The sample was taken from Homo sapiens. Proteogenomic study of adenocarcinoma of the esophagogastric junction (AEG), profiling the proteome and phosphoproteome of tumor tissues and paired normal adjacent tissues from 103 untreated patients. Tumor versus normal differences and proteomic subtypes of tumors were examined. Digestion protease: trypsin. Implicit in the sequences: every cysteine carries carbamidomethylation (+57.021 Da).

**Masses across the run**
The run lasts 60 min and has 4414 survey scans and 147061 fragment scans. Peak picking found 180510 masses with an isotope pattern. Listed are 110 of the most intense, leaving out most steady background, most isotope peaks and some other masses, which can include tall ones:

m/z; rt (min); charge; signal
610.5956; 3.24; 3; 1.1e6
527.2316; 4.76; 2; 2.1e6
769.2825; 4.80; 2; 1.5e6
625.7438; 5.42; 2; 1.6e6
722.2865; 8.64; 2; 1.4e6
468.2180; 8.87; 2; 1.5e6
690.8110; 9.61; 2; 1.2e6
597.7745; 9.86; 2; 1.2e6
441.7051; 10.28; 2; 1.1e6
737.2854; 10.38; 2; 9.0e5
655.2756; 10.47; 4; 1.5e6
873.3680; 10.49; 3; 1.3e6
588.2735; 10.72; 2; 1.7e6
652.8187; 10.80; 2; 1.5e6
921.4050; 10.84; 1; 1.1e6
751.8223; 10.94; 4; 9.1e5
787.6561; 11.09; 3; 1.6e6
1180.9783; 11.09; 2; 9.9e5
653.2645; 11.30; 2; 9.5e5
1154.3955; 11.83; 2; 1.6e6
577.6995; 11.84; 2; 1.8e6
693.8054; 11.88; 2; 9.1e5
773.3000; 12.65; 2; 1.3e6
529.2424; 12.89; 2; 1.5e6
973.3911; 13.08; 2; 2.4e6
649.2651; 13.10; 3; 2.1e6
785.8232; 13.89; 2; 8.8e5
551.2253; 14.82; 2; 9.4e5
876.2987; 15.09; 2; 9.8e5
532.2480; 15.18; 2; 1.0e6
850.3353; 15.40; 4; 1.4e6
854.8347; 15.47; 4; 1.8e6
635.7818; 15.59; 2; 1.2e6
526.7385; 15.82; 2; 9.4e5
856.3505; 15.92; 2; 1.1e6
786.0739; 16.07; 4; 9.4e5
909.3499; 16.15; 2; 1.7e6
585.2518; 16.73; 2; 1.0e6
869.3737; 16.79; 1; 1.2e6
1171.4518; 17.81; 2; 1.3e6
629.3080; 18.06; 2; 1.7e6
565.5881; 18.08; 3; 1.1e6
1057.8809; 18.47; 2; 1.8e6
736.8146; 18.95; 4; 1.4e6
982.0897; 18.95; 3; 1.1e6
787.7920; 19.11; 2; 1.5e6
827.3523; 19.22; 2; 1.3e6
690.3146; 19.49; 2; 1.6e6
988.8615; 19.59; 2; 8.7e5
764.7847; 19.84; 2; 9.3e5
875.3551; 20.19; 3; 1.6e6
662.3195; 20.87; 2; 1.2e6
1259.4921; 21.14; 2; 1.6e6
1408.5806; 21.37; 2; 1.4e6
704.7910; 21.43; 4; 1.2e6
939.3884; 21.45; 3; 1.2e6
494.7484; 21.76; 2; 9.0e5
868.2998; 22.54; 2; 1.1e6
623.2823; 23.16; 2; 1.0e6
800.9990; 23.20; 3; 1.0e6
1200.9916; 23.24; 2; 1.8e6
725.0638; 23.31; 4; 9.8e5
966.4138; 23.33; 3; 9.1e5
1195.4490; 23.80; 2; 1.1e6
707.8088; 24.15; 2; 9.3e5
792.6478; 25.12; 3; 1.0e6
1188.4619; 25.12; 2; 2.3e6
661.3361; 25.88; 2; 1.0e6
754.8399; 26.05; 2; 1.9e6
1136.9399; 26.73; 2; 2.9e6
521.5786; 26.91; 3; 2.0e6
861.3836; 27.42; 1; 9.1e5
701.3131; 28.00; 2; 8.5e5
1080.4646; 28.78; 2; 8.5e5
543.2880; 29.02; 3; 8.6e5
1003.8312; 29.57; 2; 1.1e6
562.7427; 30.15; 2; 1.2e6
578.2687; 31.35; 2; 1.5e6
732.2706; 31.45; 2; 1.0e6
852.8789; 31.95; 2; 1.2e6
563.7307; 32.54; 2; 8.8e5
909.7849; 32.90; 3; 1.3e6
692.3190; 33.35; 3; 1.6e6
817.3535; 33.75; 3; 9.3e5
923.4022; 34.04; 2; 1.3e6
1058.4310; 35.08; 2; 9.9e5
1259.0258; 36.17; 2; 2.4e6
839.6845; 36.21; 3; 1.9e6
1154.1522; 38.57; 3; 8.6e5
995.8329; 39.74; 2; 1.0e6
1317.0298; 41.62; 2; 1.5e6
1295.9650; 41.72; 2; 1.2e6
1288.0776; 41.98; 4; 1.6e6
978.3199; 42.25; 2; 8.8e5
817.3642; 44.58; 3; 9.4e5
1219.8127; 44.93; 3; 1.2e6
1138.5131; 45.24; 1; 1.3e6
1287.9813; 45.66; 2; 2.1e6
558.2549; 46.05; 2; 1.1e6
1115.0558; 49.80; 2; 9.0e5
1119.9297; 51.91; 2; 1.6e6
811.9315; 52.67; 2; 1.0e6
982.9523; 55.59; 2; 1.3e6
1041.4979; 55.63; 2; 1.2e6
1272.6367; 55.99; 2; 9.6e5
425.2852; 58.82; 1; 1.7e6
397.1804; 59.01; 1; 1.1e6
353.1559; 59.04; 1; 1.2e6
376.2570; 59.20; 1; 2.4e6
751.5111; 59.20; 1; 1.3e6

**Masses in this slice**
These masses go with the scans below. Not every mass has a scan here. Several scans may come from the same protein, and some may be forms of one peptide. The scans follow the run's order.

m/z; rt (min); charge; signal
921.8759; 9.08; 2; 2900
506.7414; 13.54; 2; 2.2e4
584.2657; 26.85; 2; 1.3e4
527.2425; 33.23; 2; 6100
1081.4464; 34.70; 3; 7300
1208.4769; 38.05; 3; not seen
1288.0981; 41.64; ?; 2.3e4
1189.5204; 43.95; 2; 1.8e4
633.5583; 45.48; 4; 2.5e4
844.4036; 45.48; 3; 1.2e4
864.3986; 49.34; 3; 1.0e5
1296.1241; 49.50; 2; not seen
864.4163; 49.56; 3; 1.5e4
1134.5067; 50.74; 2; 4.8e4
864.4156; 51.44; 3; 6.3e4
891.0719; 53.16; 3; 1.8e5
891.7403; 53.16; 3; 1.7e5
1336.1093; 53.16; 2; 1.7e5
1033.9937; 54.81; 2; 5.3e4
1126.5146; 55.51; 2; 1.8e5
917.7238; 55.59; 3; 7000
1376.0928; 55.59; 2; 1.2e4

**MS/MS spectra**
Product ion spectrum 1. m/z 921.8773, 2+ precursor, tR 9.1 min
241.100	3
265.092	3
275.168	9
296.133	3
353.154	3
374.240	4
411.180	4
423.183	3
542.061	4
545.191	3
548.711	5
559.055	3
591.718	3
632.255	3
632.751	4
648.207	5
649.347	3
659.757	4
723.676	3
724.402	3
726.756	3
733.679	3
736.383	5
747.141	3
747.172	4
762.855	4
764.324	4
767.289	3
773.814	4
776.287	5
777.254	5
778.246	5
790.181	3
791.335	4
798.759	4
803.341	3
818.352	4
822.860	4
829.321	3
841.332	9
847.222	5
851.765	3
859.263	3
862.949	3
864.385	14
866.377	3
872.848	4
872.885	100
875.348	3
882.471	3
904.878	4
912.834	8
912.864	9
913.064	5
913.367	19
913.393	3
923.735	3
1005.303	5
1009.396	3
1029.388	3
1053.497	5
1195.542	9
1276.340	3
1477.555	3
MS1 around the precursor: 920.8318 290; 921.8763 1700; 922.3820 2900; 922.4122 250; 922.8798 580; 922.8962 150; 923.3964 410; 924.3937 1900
Proposed peptide: HSAGS[Phospho]GAEESNSSSTVQK [90%]
Protein: UPF0688 protein C1orf174 (C1orf174, Q8IYL3)
Peak labels:
  275.168 y2+
  296.133 b3+
  353.154 b4+
  374.240 y3+
  545.191 b11-H2O++
  548.711 b12-H3PO4++
  648.207 b7+
  649.347 y6+
  726.756 b15-NH3++
  736.383 y7+
  776.287 b16-NH3++
  777.254 b8+
  872.885 p-H3PO4++
  912.864 p-H2O++
  913.367 p-NH3++
  1009.396 b11-H3PO4+
  1195.542 y11+

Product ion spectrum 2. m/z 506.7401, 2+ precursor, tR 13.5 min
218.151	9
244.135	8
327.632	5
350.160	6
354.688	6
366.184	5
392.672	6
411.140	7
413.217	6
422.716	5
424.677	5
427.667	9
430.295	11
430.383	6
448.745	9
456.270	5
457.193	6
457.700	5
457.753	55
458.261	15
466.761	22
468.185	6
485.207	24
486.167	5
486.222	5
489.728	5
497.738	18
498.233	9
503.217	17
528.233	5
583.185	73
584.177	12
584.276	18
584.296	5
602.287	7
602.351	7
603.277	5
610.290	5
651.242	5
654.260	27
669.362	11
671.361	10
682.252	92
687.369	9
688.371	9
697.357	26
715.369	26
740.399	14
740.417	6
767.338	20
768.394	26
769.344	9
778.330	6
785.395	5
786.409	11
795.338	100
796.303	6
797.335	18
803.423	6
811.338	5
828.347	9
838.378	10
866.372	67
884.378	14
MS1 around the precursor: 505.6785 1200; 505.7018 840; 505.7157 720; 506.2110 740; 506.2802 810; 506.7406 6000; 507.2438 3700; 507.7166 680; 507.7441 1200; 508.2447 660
Proposed peptide: SRS[Phospho]GDVLAK [95%]
Protein: Proline-rich protein 5 (PRR5, P85299)
Peak labels:
  218.151 y2+
  411.140 b3+
  430.295 y4+
  457.753 p-H3PO4++
  485.207 b5-H3PO4+
  497.738 p-H2O++
  498.233 p-NH3++
  583.185 b5+
  584.276 b6-H3PO4+
  602.351 y6+
  654.260 a6+
  671.361 y7-H3PO4+
  682.252 b6+
  697.357 b7-H3PO4+
  767.338 a7+
  768.394 b8-H3PO4+
  769.344 y7+
  795.338 b7+
  838.378 a8+
  866.372 b8+

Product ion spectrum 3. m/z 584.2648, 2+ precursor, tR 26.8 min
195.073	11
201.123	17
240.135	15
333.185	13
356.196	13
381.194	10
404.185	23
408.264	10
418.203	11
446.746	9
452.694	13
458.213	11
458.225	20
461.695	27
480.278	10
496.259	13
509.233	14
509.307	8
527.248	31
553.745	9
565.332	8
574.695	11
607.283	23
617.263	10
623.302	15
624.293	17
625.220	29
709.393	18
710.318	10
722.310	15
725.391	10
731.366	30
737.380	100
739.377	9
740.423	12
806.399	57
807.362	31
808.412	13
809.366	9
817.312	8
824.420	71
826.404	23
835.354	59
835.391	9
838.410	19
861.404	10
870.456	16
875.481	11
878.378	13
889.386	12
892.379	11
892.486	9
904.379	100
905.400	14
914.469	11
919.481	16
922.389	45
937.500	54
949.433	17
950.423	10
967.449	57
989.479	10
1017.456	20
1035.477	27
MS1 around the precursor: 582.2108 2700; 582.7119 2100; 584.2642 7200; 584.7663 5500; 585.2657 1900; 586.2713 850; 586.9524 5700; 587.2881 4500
Proposed peptide: AEEKS[Phospho]PISIN [99%]
Protein: Cyclin-L1 (CCNL1, Q9UK58)
Peak labels:
  201.123 IS internal
  452.694 b8-H2O++
  458.225 b4+
  461.695 b8++
  509.233 b9-H2O++
  527.248 b5-H3PO4+
  624.293 b6-H3PO4+
  625.220 b5+
  710.318 y6+
  737.380 b7-H3PO4+
  740.423 y7-H3PO4+
  807.362 a7+
  824.420 b8-H3PO4+
  835.354 b7+
  838.410 y7+
  904.379 b8-H2O+
  922.389 b8+
  937.500 b9-H3PO4+
  949.433 y8-H2O+
  950.423 y8-NH3+
  967.449 y8+
  1017.456 b9-H2O+
  1035.477 b9+

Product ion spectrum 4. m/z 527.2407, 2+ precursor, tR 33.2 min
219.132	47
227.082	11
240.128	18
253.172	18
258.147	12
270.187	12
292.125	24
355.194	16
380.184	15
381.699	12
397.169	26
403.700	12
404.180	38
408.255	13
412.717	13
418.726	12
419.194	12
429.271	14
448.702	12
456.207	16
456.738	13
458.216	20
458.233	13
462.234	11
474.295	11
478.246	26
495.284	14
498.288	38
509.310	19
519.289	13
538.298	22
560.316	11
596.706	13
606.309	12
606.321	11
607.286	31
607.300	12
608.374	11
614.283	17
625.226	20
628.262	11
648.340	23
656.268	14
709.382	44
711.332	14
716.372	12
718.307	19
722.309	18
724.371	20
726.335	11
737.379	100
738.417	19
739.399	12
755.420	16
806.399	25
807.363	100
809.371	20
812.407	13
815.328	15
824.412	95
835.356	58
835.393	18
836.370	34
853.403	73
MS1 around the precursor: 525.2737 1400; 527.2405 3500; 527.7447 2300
Relative to scan 3, this peptide measures about 114.05 Da lighter. Shared peaks include scan 3's b4+, b5+ and b7+. Shifted by that mass: that scan's y7+ to 724.371 (y6+ here), y8+ to 853.403 (y7+ here).
Proposed peptide: AEEKS[Phospho]PISI [99%]
Protein: Cyclin-L1 (CCNL1, Q9UK58)
Peak labels:
  219.132 y2+
  412.717 b8-H3PO4++
  429.271 y4+
  458.233 b4+
  498.288 y5-H3PO4+
  625.226 b5+
  724.371 y6+
  737.379 b7-H3PO4+
  755.420 y7-H3PO4+
  807.363 a7+
  824.412 b8-H3PO4+
  835.356 b7+
  835.393 y7-H2O+
  836.370 y7-NH3+
  853.403 y7+

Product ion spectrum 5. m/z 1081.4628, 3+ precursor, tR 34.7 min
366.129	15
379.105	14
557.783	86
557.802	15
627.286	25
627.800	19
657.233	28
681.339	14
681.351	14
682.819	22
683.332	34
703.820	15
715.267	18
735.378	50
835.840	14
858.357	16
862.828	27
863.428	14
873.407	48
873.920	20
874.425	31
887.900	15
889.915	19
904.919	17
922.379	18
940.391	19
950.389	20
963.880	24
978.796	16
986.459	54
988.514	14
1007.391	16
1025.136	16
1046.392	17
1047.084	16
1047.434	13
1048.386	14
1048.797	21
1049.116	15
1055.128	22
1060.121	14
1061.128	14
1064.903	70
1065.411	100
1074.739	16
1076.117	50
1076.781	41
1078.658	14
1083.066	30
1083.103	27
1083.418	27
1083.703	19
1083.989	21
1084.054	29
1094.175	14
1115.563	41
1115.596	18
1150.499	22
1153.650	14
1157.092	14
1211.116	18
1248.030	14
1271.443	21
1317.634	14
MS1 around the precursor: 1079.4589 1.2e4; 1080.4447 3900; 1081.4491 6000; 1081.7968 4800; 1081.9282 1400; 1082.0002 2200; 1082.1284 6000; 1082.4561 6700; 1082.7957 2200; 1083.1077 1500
Proposed peptide: RHSVS[Phospho]EM[Oxidation]TSCPEPQGFSDPPGQGPTGTFR [30%]; else RHS[Phospho]VSEM[Oxidation]TSCPEPQGFSDPPGQGPTGTFR [30%]; else RHSVSEM[Oxidation]TS[Phospho]CPEPQGFSDPPGQGPTGTFR [15%]; else RHSVSEM[Oxidation]T[Phospho]SCPEPQGFSDPPGQGPTGTFR [15%]
Protein: Proline-rich protein 5 (PRR5, P85299)
Peak labels for the leading candidate:
  557.783 y11++
  735.378 y7+
  863.428 y8+
  873.407 y17++
  963.880 b16++
  986.459 y19++
  1007.391 b17++
  1048.797 p-H3PO4+++
  1060.121 p-CH4SO+++
  1064.903 b18++
  1065.411 b18++ 13C
  1271.443 b10+

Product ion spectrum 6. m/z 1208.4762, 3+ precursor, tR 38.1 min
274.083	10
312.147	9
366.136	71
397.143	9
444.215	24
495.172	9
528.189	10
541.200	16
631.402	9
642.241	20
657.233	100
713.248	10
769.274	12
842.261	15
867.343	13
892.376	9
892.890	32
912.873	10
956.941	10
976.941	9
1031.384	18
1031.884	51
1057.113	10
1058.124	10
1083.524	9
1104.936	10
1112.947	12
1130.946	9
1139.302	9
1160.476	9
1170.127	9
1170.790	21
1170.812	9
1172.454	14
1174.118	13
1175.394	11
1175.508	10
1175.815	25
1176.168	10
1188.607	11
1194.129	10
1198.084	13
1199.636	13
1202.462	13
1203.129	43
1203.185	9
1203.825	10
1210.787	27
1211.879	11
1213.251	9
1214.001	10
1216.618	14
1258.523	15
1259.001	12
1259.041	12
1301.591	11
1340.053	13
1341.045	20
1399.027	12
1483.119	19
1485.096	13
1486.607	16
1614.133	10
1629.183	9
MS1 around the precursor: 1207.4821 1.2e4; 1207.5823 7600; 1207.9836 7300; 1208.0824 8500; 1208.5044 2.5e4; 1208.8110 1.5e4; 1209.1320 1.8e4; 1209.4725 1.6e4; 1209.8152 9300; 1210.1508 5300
Proposed peptide: DSGHGSTSVDSEGFSIPDTGSHCSSEYAASS[Phospho]PGDR [40%]; else DSGHGSTSVDSEGFSIPDTGSHCSSEYAAS[Phospho]SPGDR [5%]; else DSGHGSTSVDSEGFSIPDTGSHCSSEY[Phospho]AASSPGDR [5%]
Protein: Mismatch repair endonuclease PMS2 (PMS2, P54278), if the peptide is right
Peak labels for the leading candidate:
  397.143 b4+
  444.215 y4+
  541.200 b6+
  642.241 b7+
  769.274 y7+
  1130.946 y21++
  1170.127 y34+++
  1175.815 p-H3PO4+++
  1202.462 p-H2O+++
  1341.045 y25++
  1614.133 y31++

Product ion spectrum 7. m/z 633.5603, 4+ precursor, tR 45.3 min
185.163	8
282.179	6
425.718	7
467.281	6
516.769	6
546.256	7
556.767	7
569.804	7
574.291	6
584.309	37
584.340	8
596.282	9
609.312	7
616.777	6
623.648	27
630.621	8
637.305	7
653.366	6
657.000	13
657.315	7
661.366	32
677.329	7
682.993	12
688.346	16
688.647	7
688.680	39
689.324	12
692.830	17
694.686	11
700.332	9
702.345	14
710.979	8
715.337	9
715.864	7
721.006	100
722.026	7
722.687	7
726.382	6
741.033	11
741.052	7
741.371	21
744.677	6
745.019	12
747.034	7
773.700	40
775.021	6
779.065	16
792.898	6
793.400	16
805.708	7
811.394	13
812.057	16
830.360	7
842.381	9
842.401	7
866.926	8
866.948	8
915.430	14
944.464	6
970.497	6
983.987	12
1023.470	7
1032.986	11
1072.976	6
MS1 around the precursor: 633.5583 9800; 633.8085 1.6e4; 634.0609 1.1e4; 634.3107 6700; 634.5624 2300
Proposed peptide: VLSAPPHFHFGQTNRT[Phospho]PEFLR [98%]
Protein: Elongation factor 1-gamma (EEF1G, P26641)
Peak labels:
  185.163 a2+
  282.179 b3-H2O+
  556.767 y8++
  661.366 y5+
  721.006 y17+++
  773.700 y19+++
  792.898 y13-H3PO4++
  811.394 y20+++
  842.381 y6+
  915.430 y14++
  1023.470 y16-H2O++

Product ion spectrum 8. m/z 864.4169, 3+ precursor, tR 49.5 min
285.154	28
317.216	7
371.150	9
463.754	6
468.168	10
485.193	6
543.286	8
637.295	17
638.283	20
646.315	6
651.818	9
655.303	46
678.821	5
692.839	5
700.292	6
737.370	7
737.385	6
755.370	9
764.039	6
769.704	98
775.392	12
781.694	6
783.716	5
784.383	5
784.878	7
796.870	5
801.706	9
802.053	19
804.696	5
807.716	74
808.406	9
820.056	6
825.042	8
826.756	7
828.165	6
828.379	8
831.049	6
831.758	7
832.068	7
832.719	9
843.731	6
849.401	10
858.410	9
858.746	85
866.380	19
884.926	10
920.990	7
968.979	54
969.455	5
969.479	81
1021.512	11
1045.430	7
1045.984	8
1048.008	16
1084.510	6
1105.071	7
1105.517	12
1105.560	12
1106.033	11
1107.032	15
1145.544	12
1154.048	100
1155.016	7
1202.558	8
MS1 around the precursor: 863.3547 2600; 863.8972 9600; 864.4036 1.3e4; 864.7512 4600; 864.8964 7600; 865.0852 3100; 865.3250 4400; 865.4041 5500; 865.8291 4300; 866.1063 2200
Proposed peptide: GLNPDGTPALSTLGGFS[Phospho]PASKPSSPR [80%]
Protein: Cyclin-L1 (CCNL1, Q9UK58), if the peptide is right
Peak labels:
  285.154 b3+
  463.754 y9++
  543.286 y5+
  637.295 b7-H2O+
  638.283 b7-NH3+
  655.303 b7+
  769.704 y23+++
  784.878 y15++
  807.716 y24+++
  828.379 y16++
  831.758 p-H3PO4+++
  858.410 p-H2O+++
  858.746 p-NH3+++
  884.926 y17++
  968.979 y19++
  969.479 y19++ 13C
  1048.008 y21++
  1105.071 y23-H3PO4++
  1105.517 y22++
  1145.544 y23-NH3++
  1154.048 y23++
  1202.558 y24-NH3++

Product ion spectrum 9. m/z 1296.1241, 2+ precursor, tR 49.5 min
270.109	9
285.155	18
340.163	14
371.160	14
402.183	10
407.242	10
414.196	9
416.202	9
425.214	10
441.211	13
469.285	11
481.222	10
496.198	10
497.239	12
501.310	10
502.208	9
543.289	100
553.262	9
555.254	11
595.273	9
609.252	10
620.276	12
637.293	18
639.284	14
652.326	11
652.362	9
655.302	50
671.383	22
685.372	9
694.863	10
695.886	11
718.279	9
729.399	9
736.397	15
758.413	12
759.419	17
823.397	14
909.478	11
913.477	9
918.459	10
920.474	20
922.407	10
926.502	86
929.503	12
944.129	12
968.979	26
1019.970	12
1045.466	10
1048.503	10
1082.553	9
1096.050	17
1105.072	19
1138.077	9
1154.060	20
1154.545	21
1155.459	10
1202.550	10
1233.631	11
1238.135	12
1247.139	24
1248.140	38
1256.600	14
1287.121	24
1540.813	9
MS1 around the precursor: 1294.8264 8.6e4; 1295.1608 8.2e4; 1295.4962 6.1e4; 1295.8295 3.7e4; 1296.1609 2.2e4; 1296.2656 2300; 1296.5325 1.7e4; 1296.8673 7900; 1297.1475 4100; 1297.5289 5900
Proposed peptide: GLNPDGTPALSTLGGFS[Phospho]PASKPSSPR [85%]
Protein: Cyclin-L1 (CCNL1, Q9UK58)
Peak labels:
  270.109 PDG internal
  285.155 b3+
  497.239 b5+
  543.289 y5+
  637.293 b7-H2O+
  655.302 b7+
  671.383 y6+
  685.372 y14-H3PO4++
  758.413 y7+
  823.397 b9+
  909.478 y9-NH3+
  918.459 b10-H2O+
  926.502 y9+
  968.979 y19++
  1105.072 y23-H3PO4++
  1154.060 y23++
  1202.550 y24-NH3++
  1247.139 p-H3PO4++
  1287.121 p-H2O++

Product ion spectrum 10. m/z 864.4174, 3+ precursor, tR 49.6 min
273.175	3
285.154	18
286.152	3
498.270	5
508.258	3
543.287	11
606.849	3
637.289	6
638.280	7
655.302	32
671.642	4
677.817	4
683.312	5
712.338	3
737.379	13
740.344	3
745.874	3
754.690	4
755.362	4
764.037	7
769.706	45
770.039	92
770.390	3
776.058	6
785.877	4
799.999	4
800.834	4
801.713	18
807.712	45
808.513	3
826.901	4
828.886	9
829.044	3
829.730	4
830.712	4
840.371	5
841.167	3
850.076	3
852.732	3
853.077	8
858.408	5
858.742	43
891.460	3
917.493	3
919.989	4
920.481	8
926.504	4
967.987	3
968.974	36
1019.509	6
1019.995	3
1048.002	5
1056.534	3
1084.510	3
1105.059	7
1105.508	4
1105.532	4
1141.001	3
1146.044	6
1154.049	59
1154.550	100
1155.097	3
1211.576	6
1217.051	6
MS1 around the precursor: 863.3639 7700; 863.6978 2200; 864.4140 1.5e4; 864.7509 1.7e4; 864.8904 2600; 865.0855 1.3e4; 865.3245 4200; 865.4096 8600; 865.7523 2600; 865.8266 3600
Same neutral mass as scan 9, in a different charge state and at about the same time. Shared peaks include scan 9's b3+, b7+, y5+, y9+, y19++ and y23++.
Proposed peptide: GLNPDGTPALSTLGGFS[Phospho]PASKPSSPR [85%]
Protein: Cyclin-L1 (CCNL1, Q9UK58)
Peak labels:
  285.154 b3+
  498.270 y10-H3PO4++
  543.287 y5+
  637.289 b7-H2O+
  638.280 b7-NH3+
  655.302 b7+
  677.817 y13++
  769.706 y23+++
  770.039 y23+++ 13C
  807.712 y24+++
  858.408 p-H2O+++
  858.742 p-NH3+++
  919.989 y19-H3PO4++
  926.504 y9+
  968.974 y19++
  1019.509 y20++
  1048.002 y21++
  1056.534 y22-H3PO4++
  1105.059 y23-H3PO4++
  1105.532 y22++
  1154.049 y23++
  1154.550 y23++ 13C

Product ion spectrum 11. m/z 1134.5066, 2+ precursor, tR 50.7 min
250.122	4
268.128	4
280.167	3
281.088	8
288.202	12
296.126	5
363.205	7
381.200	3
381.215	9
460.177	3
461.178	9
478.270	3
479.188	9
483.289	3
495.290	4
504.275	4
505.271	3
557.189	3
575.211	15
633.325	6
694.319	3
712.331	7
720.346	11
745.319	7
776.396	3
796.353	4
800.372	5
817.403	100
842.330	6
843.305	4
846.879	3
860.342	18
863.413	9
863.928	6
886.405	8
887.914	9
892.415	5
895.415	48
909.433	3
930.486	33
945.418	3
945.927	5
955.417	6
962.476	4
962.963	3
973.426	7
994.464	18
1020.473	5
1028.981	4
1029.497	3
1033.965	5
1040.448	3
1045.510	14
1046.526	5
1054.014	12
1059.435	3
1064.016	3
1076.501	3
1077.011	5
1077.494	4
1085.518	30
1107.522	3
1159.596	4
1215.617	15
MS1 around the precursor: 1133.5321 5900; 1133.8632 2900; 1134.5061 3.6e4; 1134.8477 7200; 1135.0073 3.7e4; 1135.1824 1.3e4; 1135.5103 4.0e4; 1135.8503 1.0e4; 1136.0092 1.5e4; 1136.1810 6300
Proposed peptide: LS[Phospho]PTPSM[Oxidation]QDGLDLPSETDLR [99%]
Protein: Cyclin-L1 (CCNL1, Q9UK58)
Peak labels:
  280.167 b3-H3PO4+
  281.088 b2+
  288.202 y2+
  381.215 b4-H3PO4+
  461.178 b4-H2O+
  479.188 b4+
  504.275 y4+
  575.211 PSM[Oxidation]QD internal
  712.331 b7-H3PO4+
  720.346 y6+
  800.372 y7-NH3+
  817.403 y7+
  846.879 y15++
  863.413 y16-CH4SO++
  886.405 y16-H2O++
  895.415 y16++
  930.486 y8+
  955.417 b9-H3PO4+
  994.464 y18++
  1028.981 y19-H3PO4++
  1045.510 y9+
  1085.518 p-H3PO4++
  1215.617 y11+

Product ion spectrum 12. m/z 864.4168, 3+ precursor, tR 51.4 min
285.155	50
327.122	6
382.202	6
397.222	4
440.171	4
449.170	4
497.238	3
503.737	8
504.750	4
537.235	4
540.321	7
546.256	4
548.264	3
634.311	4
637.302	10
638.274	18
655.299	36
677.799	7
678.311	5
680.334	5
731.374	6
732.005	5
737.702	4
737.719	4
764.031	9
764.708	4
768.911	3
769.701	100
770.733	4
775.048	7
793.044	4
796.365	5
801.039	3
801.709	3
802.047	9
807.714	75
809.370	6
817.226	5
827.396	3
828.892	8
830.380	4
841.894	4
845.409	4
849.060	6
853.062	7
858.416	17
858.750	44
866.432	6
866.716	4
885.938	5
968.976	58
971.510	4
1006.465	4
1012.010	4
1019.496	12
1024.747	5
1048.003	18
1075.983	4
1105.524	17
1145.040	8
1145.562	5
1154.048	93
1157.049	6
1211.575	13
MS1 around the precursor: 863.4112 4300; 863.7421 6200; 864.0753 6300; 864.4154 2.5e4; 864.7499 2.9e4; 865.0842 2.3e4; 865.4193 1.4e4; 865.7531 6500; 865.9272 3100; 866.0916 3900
Proposed peptide: GLNPDGTPALSTLGGFSPAS[Phospho]KPSSPR [40%]; else GLNPDGTPALSTLGGFSPASKPSS[Phospho]PR [35%]; else GLNPDGTPALSTLGGFSPASKPS[Phospho]SPR [15%]
Protein: Cyclin-L1 (CCNL1, Q9UK58)
Peak labels for the leading candidate:
  285.155 b3+
  382.202 b4+
  497.238 b5+
  503.737 y9++
  537.235 b6-NH3+
  638.274 b7-NH3+
  655.299 b7+
  677.799 y13++
  769.701 y23+++
  807.714 y24+++
  845.409 y25+++
  858.416 p-H2O+++
  858.750 p-NH3+++
  968.976 y19++
  1006.465 y9+
  1019.496 y20++
  1048.003 y21++
  1105.524 y22++
  1145.040 y23-H2O++
  1154.048 y23++

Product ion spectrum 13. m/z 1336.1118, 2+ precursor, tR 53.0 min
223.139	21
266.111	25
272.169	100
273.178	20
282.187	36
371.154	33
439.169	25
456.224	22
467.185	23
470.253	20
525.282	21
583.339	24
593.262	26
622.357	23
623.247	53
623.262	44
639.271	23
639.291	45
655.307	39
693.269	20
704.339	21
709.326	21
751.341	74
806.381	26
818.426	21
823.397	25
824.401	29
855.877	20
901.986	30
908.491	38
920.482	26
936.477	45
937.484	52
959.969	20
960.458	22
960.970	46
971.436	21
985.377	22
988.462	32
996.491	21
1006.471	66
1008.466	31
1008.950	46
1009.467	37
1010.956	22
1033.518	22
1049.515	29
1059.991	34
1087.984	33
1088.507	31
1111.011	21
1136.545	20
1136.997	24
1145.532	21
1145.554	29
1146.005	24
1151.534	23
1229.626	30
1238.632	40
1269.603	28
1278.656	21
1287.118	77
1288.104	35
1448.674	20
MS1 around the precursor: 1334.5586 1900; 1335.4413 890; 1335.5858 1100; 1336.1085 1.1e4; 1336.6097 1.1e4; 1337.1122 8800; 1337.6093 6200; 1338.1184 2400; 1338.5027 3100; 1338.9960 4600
Against scan 9, this peptide measures about 79.98 Da heavier. The peaks in common include scan 9's b7+ and b9+. Moved by the same mass, divided by the ion's charge: scan 9's y5+ to 623.262, y6+ to 751.341, y9+ to 1006.471, y19++ to 1008.950.
Proposed peptide: GLNPDGTPALSTLGGFS[Phospho]PASKPSS[Phospho]PR [85%]
Protein: Cyclin-L1 (CCNL1, Q9UK58)
Peak labels:
  272.169 y2+
  371.154 PDGT internal
  439.169 y3+
  525.282 y5-H3PO4+
  623.262 y5+
  655.307 b7+
  751.341 y6+
  806.381 b9-NH3+
  823.397 b9+
  908.491 y9-H3PO4+
  936.477 b10+
  937.484 b10+ 13C
  959.969 y19-H3PO4++
  988.462 y9-H2O+
  1006.471 y9+
  1008.950 y19++
  1087.984 y21++
  1136.997 y22-NH3++
  1145.532 y22++
  1151.534 b24-H3PO4++
  1287.118 p-H3PO4++

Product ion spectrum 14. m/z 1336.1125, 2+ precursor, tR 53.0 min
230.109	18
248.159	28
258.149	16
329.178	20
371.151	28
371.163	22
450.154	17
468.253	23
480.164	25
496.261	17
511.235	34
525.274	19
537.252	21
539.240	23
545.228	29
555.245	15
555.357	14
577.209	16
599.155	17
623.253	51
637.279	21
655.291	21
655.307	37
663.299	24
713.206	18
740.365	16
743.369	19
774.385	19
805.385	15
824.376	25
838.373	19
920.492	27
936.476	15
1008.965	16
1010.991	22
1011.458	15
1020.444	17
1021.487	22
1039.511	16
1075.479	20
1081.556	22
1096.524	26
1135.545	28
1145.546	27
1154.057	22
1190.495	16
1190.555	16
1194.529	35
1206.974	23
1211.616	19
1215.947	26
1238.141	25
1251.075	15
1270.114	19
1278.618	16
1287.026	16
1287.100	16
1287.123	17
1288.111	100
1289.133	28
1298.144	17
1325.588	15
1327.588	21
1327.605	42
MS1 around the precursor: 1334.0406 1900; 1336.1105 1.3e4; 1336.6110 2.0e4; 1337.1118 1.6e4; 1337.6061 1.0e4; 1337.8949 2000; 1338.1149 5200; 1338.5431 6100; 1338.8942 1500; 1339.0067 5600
Same precursor as scan 13 and at about the same time. The peaks in common include scan 13's b7+, b10+, y5+ and y19++.
Proposed peptide: GLNPDGTPALSTLGGFS[Phospho]PASKPSS[Phospho]PR [50%]; else GLNPDGTPALSTLGGFSPAS[Phospho]KPSS[Phospho]PR [20%]; else GLNPDGTPALSTLGGFS[Phospho]PASKPS[Phospho]SPR [5%]
Protein: Cyclin-L1 (CCNL1, Q9UK58), if the peptide is right
Peak labels for the leading candidate:
  525.274 y5-H3PO4+
  623.253 y5+
  655.307 b7+
  805.385 b9-H2O+
  838.373 y7+
  936.476 b10+
  1008.965 y19++
  1075.479 y10-H3PO4+
  1096.524 y22-H3PO4++
  1251.075 y24++
  1287.123 p-H3PO4++
  1327.605 p-NH3++

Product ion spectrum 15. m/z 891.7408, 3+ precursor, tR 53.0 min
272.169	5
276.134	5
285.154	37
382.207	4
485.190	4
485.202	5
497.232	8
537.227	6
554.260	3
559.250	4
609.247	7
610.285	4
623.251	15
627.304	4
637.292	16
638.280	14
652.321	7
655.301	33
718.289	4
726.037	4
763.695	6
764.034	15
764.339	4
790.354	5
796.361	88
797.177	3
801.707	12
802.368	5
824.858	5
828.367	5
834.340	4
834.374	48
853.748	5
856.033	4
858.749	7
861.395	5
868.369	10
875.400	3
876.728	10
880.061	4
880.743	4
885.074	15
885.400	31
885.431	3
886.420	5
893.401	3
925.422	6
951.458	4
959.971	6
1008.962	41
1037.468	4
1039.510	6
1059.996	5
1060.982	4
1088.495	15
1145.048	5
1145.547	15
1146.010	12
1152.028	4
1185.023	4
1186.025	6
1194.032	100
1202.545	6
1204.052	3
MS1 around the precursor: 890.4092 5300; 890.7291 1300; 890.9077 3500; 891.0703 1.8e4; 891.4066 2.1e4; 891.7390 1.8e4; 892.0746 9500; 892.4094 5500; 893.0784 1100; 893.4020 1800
Proposed peptide: GLNPDGTPALSTLGGFS[Phospho]PASKPSS[Phospho]PR selected as M+2 [55%]; else GLNPDGTPALSTLGGFSPAS[Phospho]KPSS[Phospho]PR selected as M+2 [15%]; else GLNPDGTPALSTLGGFS[Phospho]PASKPS[Phospho]SPR selected as M+2 [10%]
Protein: Cyclin-L1 (CCNL1, Q9UK58), if the peptide is right
Peak labels for the leading candidate:
  272.169 y2+
  285.154 b3+
  382.207 b4+
  497.232 b5+
  537.227 b6-NH3+
  554.260 b6+
  623.251 y5+
  627.304 a7+
  637.292 b7-H2O+
  638.280 b7-NH3+
  655.301 b7+
  796.361 y23+++
  824.858 y15++
  834.374 y24+++
  868.369 y16++
  885.074 p-H2O+++
  885.400 p-NH3+++
  959.971 y19-H3PO4++
  1008.962 y19++
  1145.048 y23-H3PO4++
  1145.547 y23-H3PO4++ 13C
  1185.023 y23-H2O++
  1194.032 y23++

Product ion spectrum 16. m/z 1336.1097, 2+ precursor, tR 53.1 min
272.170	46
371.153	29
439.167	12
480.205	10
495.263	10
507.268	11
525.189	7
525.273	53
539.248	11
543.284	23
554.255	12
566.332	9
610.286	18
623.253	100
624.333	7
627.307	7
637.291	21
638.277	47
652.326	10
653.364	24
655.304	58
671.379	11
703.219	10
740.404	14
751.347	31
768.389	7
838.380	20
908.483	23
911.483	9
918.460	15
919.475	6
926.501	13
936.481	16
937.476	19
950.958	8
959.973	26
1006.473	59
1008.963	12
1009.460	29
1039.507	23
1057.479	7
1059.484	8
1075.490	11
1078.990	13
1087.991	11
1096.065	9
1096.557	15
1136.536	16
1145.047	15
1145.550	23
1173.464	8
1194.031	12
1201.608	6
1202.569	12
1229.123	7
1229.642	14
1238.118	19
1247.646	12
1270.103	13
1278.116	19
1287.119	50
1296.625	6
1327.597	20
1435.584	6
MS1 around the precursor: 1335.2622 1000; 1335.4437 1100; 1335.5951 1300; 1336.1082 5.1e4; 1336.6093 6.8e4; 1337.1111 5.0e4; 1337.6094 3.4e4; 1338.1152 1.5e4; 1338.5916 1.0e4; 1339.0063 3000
Same precursor as scan 13 and at about the same time. Shared peaks include scan 13's b10+, y2+, y3+, y5+, y6+, y9+, y19++ and y21++.
Proposed peptide: GLNPDGTPALSTLGGFS[Phospho]PASKPSS[Phospho]PR [90%]
Protein: Cyclin-L1 (CCNL1, Q9UK58)
Peak labels:
  272.170 y2+
  371.153 PDGT internal
  439.167 y3+
  480.205 b5-NH3+
  525.273 y5-H3PO4+
  539.248 PDGTPA internal
  554.255 b6+
  623.253 y5+
  627.307 a7+
  637.291 b7-H2O+
  638.277 b7-NH3+
  653.364 y6-H3PO4+
  655.304 b7+
  740.404 y7-H3PO4+
  751.347 y6+
  838.380 y7+
  908.483 y9-H3PO4+
  918.460 b10-H2O+
  936.481 b10+
  959.973 y19-H3PO4++
  1006.473 y9+
  1008.963 y19++
  1059.484 y20++
  1075.490 y10-H3PO4+
  1078.990 y21-H2O++
  1087.991 y21++
  1145.047 y23-H3PO4++
  1145.550 y23-H3PO4++ 13C
  1173.464 y10+
  1194.031 y23++
  1287.119 p-H3PO4++
  1327.597 p-NH3++

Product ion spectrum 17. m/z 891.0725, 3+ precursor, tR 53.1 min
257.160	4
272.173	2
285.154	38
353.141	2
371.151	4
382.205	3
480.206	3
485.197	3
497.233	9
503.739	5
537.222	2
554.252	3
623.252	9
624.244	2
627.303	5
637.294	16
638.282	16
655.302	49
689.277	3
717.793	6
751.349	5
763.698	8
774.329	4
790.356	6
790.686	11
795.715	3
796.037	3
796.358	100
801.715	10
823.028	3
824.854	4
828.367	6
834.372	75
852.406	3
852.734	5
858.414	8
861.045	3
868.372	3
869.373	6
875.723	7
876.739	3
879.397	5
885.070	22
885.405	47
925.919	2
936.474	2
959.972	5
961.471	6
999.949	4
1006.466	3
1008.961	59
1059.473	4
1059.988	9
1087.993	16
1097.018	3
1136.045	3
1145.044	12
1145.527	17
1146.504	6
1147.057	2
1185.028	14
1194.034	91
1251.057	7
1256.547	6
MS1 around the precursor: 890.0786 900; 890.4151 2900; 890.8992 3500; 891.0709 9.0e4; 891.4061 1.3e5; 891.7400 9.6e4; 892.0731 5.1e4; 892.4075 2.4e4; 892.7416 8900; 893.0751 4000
Same neutral mass as scan 16, at another charge and at about the same time. Recurring here: that scan's y2+, y5+, y6+, y9+, y19++, y20++, y21++ and y23++.
Proposed peptide: GLNPDGTPALSTLGGFS[Phospho]PASKPSS[Phospho]PR [80%]; else GLNPDGTPALSTLGGFS[Phospho]PASKPS[Phospho]SPR [20%]
Protein: Cyclin-L1 (CCNL1, Q9UK58)
Peak labels for the leading candidate:
  257.160 a3+
  272.173 y2+
  285.154 b3+
  371.151 PDGT internal
  382.205 b4+
  480.206 b5-NH3+
  497.233 b5+
  503.739 y9++
  537.222 b6-NH3+
  554.252 b6+
  623.252 y5+
  627.303 a7+
  637.294 b7-H2O+
  638.282 b7-NH3+
  655.302 b7+
  689.277 y12++
  717.793 y13++
  751.349 y6+
  774.329 y14++
  796.358 y23+++
  824.854 y15++
  834.372 y24+++
  858.414 p-H3PO4+++
  868.372 y16++
  885.070 p-H2O+++
  885.405 p-NH3+++
  936.474 b10+
  959.972 y19-H3PO4++
  999.949 y19-H2O++
  1006.466 y9+
  1008.961 y19++
  1059.473 y20++
  1087.993 y21++
  1145.044 y23-H3PO4++
  1185.028 y23-H2O++
  1194.034 y23++
  1251.057 y24++

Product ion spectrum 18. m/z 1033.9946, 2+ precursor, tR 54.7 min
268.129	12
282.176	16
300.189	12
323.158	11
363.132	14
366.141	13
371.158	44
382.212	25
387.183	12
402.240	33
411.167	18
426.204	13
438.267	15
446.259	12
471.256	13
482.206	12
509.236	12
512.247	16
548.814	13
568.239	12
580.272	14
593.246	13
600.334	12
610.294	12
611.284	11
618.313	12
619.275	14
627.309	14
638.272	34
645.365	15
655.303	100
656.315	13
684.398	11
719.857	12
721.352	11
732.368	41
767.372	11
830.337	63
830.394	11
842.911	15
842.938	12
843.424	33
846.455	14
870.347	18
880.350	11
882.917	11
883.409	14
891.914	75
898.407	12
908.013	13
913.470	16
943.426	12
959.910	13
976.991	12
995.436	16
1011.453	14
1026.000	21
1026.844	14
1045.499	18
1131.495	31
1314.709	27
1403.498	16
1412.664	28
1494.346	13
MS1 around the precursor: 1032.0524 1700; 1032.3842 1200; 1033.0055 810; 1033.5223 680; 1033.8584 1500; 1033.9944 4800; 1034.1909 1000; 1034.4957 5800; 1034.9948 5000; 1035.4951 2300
Against scan 10, the neutral mass is about 524.26 Da lighter. Shared peaks include scan 10's b7+. Shifted by that mass, divided by the ion's charge: scan 10's y9+ to 402.240 (y4+ here), y23++ to 891.914 (y18++ here).
Proposed peptide: GLNPDGTPALSTLGGFS[Phospho]PASK [55%]; else GLNPDGTPALSTLGGFSPAS[Phospho]K [30%]
Protein: Cyclin-L1 (CCNL1, Q9UK58)
Peak labels for the leading candidate:
  268.129 b3-NH3+
  382.212 b4+
  402.240 y4+
  471.256 y5-H3PO4+
  618.313 y6-H3PO4+
  627.309 a7+
  638.272 b7-NH3+
  655.303 b7+
  732.368 y8-H3PO4+
  830.337 y8+
  842.938 y18-H3PO4++
  882.917 y18-H2O++
  883.409 y18-NH3++
  891.914 y18++
  943.426 y9+
  1131.495 y11+
  1314.709 y14-H3PO4+
  1412.664 y14+

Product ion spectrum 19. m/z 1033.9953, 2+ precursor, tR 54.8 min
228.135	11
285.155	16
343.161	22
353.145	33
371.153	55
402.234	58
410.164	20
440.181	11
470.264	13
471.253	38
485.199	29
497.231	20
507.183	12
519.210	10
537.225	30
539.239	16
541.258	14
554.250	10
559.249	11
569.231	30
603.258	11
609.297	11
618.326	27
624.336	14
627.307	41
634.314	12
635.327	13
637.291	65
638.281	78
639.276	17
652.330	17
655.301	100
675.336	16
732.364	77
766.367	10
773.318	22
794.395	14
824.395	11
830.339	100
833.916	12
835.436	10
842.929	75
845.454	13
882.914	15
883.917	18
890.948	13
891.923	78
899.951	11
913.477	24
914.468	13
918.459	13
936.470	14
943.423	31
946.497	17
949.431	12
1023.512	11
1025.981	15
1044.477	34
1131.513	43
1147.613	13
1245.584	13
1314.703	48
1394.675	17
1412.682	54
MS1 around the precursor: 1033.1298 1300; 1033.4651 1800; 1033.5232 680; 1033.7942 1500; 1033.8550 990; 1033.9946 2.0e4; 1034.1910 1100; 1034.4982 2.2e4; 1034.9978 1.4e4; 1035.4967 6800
Compared with scan 10, the neutral mass is about 524.25 Da lighter. The peaks in common include scan 10's b3+ and b7+. Shifted by that mass, divided by the ion's charge: that scan's y23++ to 891.923 (y18++ here).
Proposed peptide: GLNPDGTPALSTLGGFS[Phospho]PASK [98%]
Protein: Cyclin-L1 (CCNL1, Q9UK58)
Peak labels:
  228.135 LN internal
  285.155 b3+
  371.153 PDGT internal
  402.234 y4+
  471.253 y5-H3PO4+
  497.231 b5+
  537.225 b6-NH3+
  554.250 b6+
  569.231 y5+
  618.326 y6-H3PO4+
  627.307 a7+
  637.291 b7-H2O+
  638.281 b7-NH3+
  655.301 b7+
  675.336 y7-H3PO4+
  732.364 y8-H3PO4+
  773.318 y7+
  794.395 y17-H3PO4++
  830.339 y8+
  842.929 y18-H3PO4++
  845.454 y9-H3PO4+
  882.914 y18-H2O++
  891.923 y18++
  899.951 y19-H3PO4++
  918.459 b10-H2O+
  936.470 b10+
  943.423 y9+
  946.497 y10-H3PO4+
  1023.512 b11+
  1044.477 y10+
  1131.513 y11+
  1314.703 y14-H3PO4+
  1394.675 y14-H2O+
  1412.682 y14+

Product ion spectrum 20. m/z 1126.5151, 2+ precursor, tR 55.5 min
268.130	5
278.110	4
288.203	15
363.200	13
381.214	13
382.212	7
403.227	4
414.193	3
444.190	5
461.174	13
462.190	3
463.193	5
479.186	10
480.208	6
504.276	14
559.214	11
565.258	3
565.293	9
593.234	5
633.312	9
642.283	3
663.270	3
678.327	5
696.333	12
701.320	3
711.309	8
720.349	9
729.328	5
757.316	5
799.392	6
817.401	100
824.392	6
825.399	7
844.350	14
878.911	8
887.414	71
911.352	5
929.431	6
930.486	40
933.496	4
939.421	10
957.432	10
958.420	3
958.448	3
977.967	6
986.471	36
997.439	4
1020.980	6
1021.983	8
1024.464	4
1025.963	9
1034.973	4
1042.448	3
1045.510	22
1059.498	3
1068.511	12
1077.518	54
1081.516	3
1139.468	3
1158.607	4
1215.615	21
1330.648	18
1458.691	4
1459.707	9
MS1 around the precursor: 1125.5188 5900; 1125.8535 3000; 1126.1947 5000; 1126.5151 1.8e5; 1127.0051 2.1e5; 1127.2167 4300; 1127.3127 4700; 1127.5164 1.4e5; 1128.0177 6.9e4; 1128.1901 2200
Compared with scan 11, the neutral mass is about 15.98 Da lighter. Shared peaks include that scan's b4+, y2+, y4+, y6+, y7+, y8+, y9+ and y11+. Shifted by that mass, divided by the ion's charge: that scan's y16++ to 887.414, y18++ to 986.471.
Proposed peptide: LS[Phospho]PTPSMQDGLDLPSETDLR [95%]
Protein: Cyclin-L1 (CCNL1, Q9UK58)
Peak labels:
  288.203 y2+
  381.214 b4-H3PO4+
  403.227 y3+
  444.190 PSMQ internal
  461.174 b4-H2O+
  479.186 b4+
  504.276 y4+
  559.214 PSMQD internal
  565.293 b6-H3PO4+
  633.312 y5+
  663.270 b6+
  696.333 b7-H3PO4+
  720.349 y6+
  799.392 y7-H2O+
  817.401 y7+
  824.392 b8-H3PO4+
  825.399 b8-H3PO4+ 13C
  878.911 y16-NH3++
  887.414 y16++
  929.431 y17-NH3++
  930.486 y8+
  939.421 b9-H3PO4+
  986.471 y18++
  1020.980 y19-H3PO4++
  1045.510 y9+
  1077.518 p-H3PO4++
  1158.607 y10+
  1215.615 y11+
  1330.648 y12+
  1458.691 y13+

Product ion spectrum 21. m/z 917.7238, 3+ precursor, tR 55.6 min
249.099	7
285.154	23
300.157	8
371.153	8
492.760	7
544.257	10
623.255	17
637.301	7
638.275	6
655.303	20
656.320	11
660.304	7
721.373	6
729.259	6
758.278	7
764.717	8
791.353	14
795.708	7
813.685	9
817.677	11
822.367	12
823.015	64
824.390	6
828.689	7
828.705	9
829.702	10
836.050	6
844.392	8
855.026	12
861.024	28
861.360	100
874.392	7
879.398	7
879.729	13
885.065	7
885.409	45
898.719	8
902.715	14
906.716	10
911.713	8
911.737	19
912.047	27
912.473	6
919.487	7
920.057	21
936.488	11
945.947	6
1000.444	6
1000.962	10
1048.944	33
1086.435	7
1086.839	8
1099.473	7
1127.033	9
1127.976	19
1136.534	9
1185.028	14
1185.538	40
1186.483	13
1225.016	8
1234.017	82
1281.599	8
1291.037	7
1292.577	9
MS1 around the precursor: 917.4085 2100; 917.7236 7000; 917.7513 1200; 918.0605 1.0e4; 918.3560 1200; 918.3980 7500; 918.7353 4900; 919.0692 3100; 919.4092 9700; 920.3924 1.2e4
Against scan 13, the neutral mass is about 79.94 Da heavier. Recurring here: that scan's b7+, b10+ and y5+. Moved by the same mass, divided by the ion's charge: that scan's y9+ to 1086.435, y19++ to 1048.944, y21++ to 1127.976.
Proposed peptide: GLNPDGTPALSTLGGFS[Phospho]PAS[Phospho]KPSS[Phospho]PR [65%]; else GLNPDGTPALSTLGGFS[Phospho]PAS[Phospho]KPS[Phospho]SPR [20%]
Protein: Cyclin-L1 (CCNL1, Q9UK58)
Peak labels for the leading candidate:
  285.154 b3+
  371.153 PDGT internal
  623.255 y5+
  637.301 b7-H2O+
  638.275 b7-NH3+
  655.303 b7+
  729.259 y12++
  823.015 y23+++
  861.024 y24+++
  885.065 p-H3PO4+++
  898.719 y25+++
  911.737 p-H2O+++
  912.047 p-NH3+++
  936.488 b10+
  1048.944 y19++
  1086.435 y9+
  1099.473 y20++
  1127.976 y21++
  1185.028 y23-H3PO4++
  1225.016 y23-H2O++
  1234.017 y23++
  1291.037 y24++

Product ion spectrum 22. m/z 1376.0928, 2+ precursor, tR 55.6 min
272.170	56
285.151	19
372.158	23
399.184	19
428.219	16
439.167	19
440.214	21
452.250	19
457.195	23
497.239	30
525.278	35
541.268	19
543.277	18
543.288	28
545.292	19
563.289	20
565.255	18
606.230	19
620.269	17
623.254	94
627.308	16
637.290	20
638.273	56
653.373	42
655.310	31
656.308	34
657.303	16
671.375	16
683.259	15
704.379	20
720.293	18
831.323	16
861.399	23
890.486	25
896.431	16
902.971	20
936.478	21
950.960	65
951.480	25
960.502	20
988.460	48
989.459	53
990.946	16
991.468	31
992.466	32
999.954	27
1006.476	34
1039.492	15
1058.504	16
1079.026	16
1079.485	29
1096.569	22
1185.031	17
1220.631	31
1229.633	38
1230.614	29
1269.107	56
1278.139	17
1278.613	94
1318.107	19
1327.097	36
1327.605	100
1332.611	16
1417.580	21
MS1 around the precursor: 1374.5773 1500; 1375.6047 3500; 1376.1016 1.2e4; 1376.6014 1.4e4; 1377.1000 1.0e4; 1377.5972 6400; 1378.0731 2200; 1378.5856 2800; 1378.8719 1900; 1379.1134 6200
Against scan 13, this peptide measures about 79.96 Da heavier. Shared peaks include scan 13's b7+, b10+, y2+, y3+ and y5+.
Proposed peptide: GLNPDGTPALSTLGGFS[Phospho]PAS[Phospho]KPSS[Phospho]PR [60%]; else GLNPDGTPALST[Phospho]LGGFS[Phospho]PASKPSS[Phospho]PR [10%]; else GLNPDGTPALST[Phospho]LGGFSPAS[Phospho]KPSS[Phospho]PR [5%]
Protein: Cyclin-L1 (CCNL1, Q9UK58), if the peptide is right
Peak labels for the leading candidate:
  272.170 y2+
  285.151 b3+
  428.219 y4-H3PO4+
  439.167 y3+
  440.214 LNPD internal
  497.239 b5+
  525.278 y5-H3PO4+
  606.230 y5-NH3+
  623.254 y5+
  627.308 a7+
  637.290 b7-H2O+
  638.273 b7-NH3+
  653.373 y6-H3PO4+
  655.310 b7+
  936.478 b10+
  988.460 y9-H3PO4+
  989.459 y9-H3PO4+ 13C
  999.954 y19-H3PO4++
  1006.476 b11-NH3+
  1185.031 y23-H3PO4++
  1220.631 b13-NH3+
  1327.097 p-H3PO4++
  1327.605 p-H3PO4++ 13C

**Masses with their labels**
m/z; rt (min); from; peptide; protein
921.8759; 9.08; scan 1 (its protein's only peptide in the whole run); HSAGS[Phospho]GAEESNSSSTVQK; C1orf174 (rests on one peptide)
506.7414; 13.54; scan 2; SRS[Phospho]GDVLAK; PRR5
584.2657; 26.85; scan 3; AEEKS[Phospho]PISIN; CCNL1
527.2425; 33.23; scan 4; AEEKS[Phospho]PISI; CCNL1
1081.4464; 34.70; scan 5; RHSVS[Phospho]EM[Oxidation]TSCPEPQGFSDPPGQGPTGTFR (site uncertain); PRR5
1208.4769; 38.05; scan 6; DSGHGSTSVDSEGFSIPDTGSHCSSEYAASS[Phospho]PGDR (only a guess); PMS2, if the peptide is right
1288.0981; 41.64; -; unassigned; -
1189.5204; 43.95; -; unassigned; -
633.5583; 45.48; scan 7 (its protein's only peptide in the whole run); VLSAPPHFHFGQTNRT[Phospho]PEFLR; EEF1G (rests on one peptide)
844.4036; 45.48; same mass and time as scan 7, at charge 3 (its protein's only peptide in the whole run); VLSAPPHFHFGQTNRT[Phospho]PEFLR; EEF1G (rests on one peptide)
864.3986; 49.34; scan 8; GLNPDGTPALSTLGGFS[Phospho]PASKPSSPR (uncertain); CCNL1, if the peptide is right
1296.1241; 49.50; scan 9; GLNPDGTPALSTLGGFS[Phospho]PASKPSSPR; CCNL1
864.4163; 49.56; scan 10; GLNPDGTPALSTLGGFS[Phospho]PASKPSSPR; CCNL1
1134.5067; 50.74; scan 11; LS[Phospho]PTPSM[Oxidation]QDGLDLPSETDLR; CCNL1
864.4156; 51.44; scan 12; GLNPDGTPALSTLGGFSPAS[Phospho]KPSSPR (site uncertain); CCNL1
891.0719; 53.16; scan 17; GLNPDGTPALSTLGGFS[Phospho]PASKPSS[Phospho]PR (site uncertain); CCNL1
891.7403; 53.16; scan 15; GLNPDGTPALSTLGGFS[Phospho]PASKPSS[Phospho]PR selected as M+2 (uncertain); CCNL1, if the peptide is right
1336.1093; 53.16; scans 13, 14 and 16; GLNPDGTPALSTLGGFS[Phospho]PASKPSS[Phospho]PR; CCNL1
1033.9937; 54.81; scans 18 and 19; GLNPDGTPALSTLGGFS[Phospho]PASK; CCNL1
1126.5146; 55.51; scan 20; LS[Phospho]PTPSMQDGLDLPSETDLR; CCNL1
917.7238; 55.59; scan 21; GLNPDGTPALSTLGGFS[Phospho]PAS[Phospho]KPSS[Phospho]PR (site uncertain); CCNL1
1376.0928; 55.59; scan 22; GLNPDGTPALSTLGGFS[Phospho]PAS[Phospho]KPSS[Phospho]PR (uncertain); CCNL1, if the peptide is right

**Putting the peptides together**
- Scans 2 and 5: 2 peptides of Proline-rich protein 5 (PRR5, P85299). These scans cover residues 238-246 and 280-308 of its 388 residues.
- Scans 3, 4, 9, 10, 11, 12, 13, 16, 17, 18, 19, 20 and 21: 5 peptides of Cyclin-L1 (CCNL1, Q9UK58). These scans cover residues 64-83, 319-344 and 348-357 of its 526 residues. Scans 8, 14, 15 and 22 may belong here too.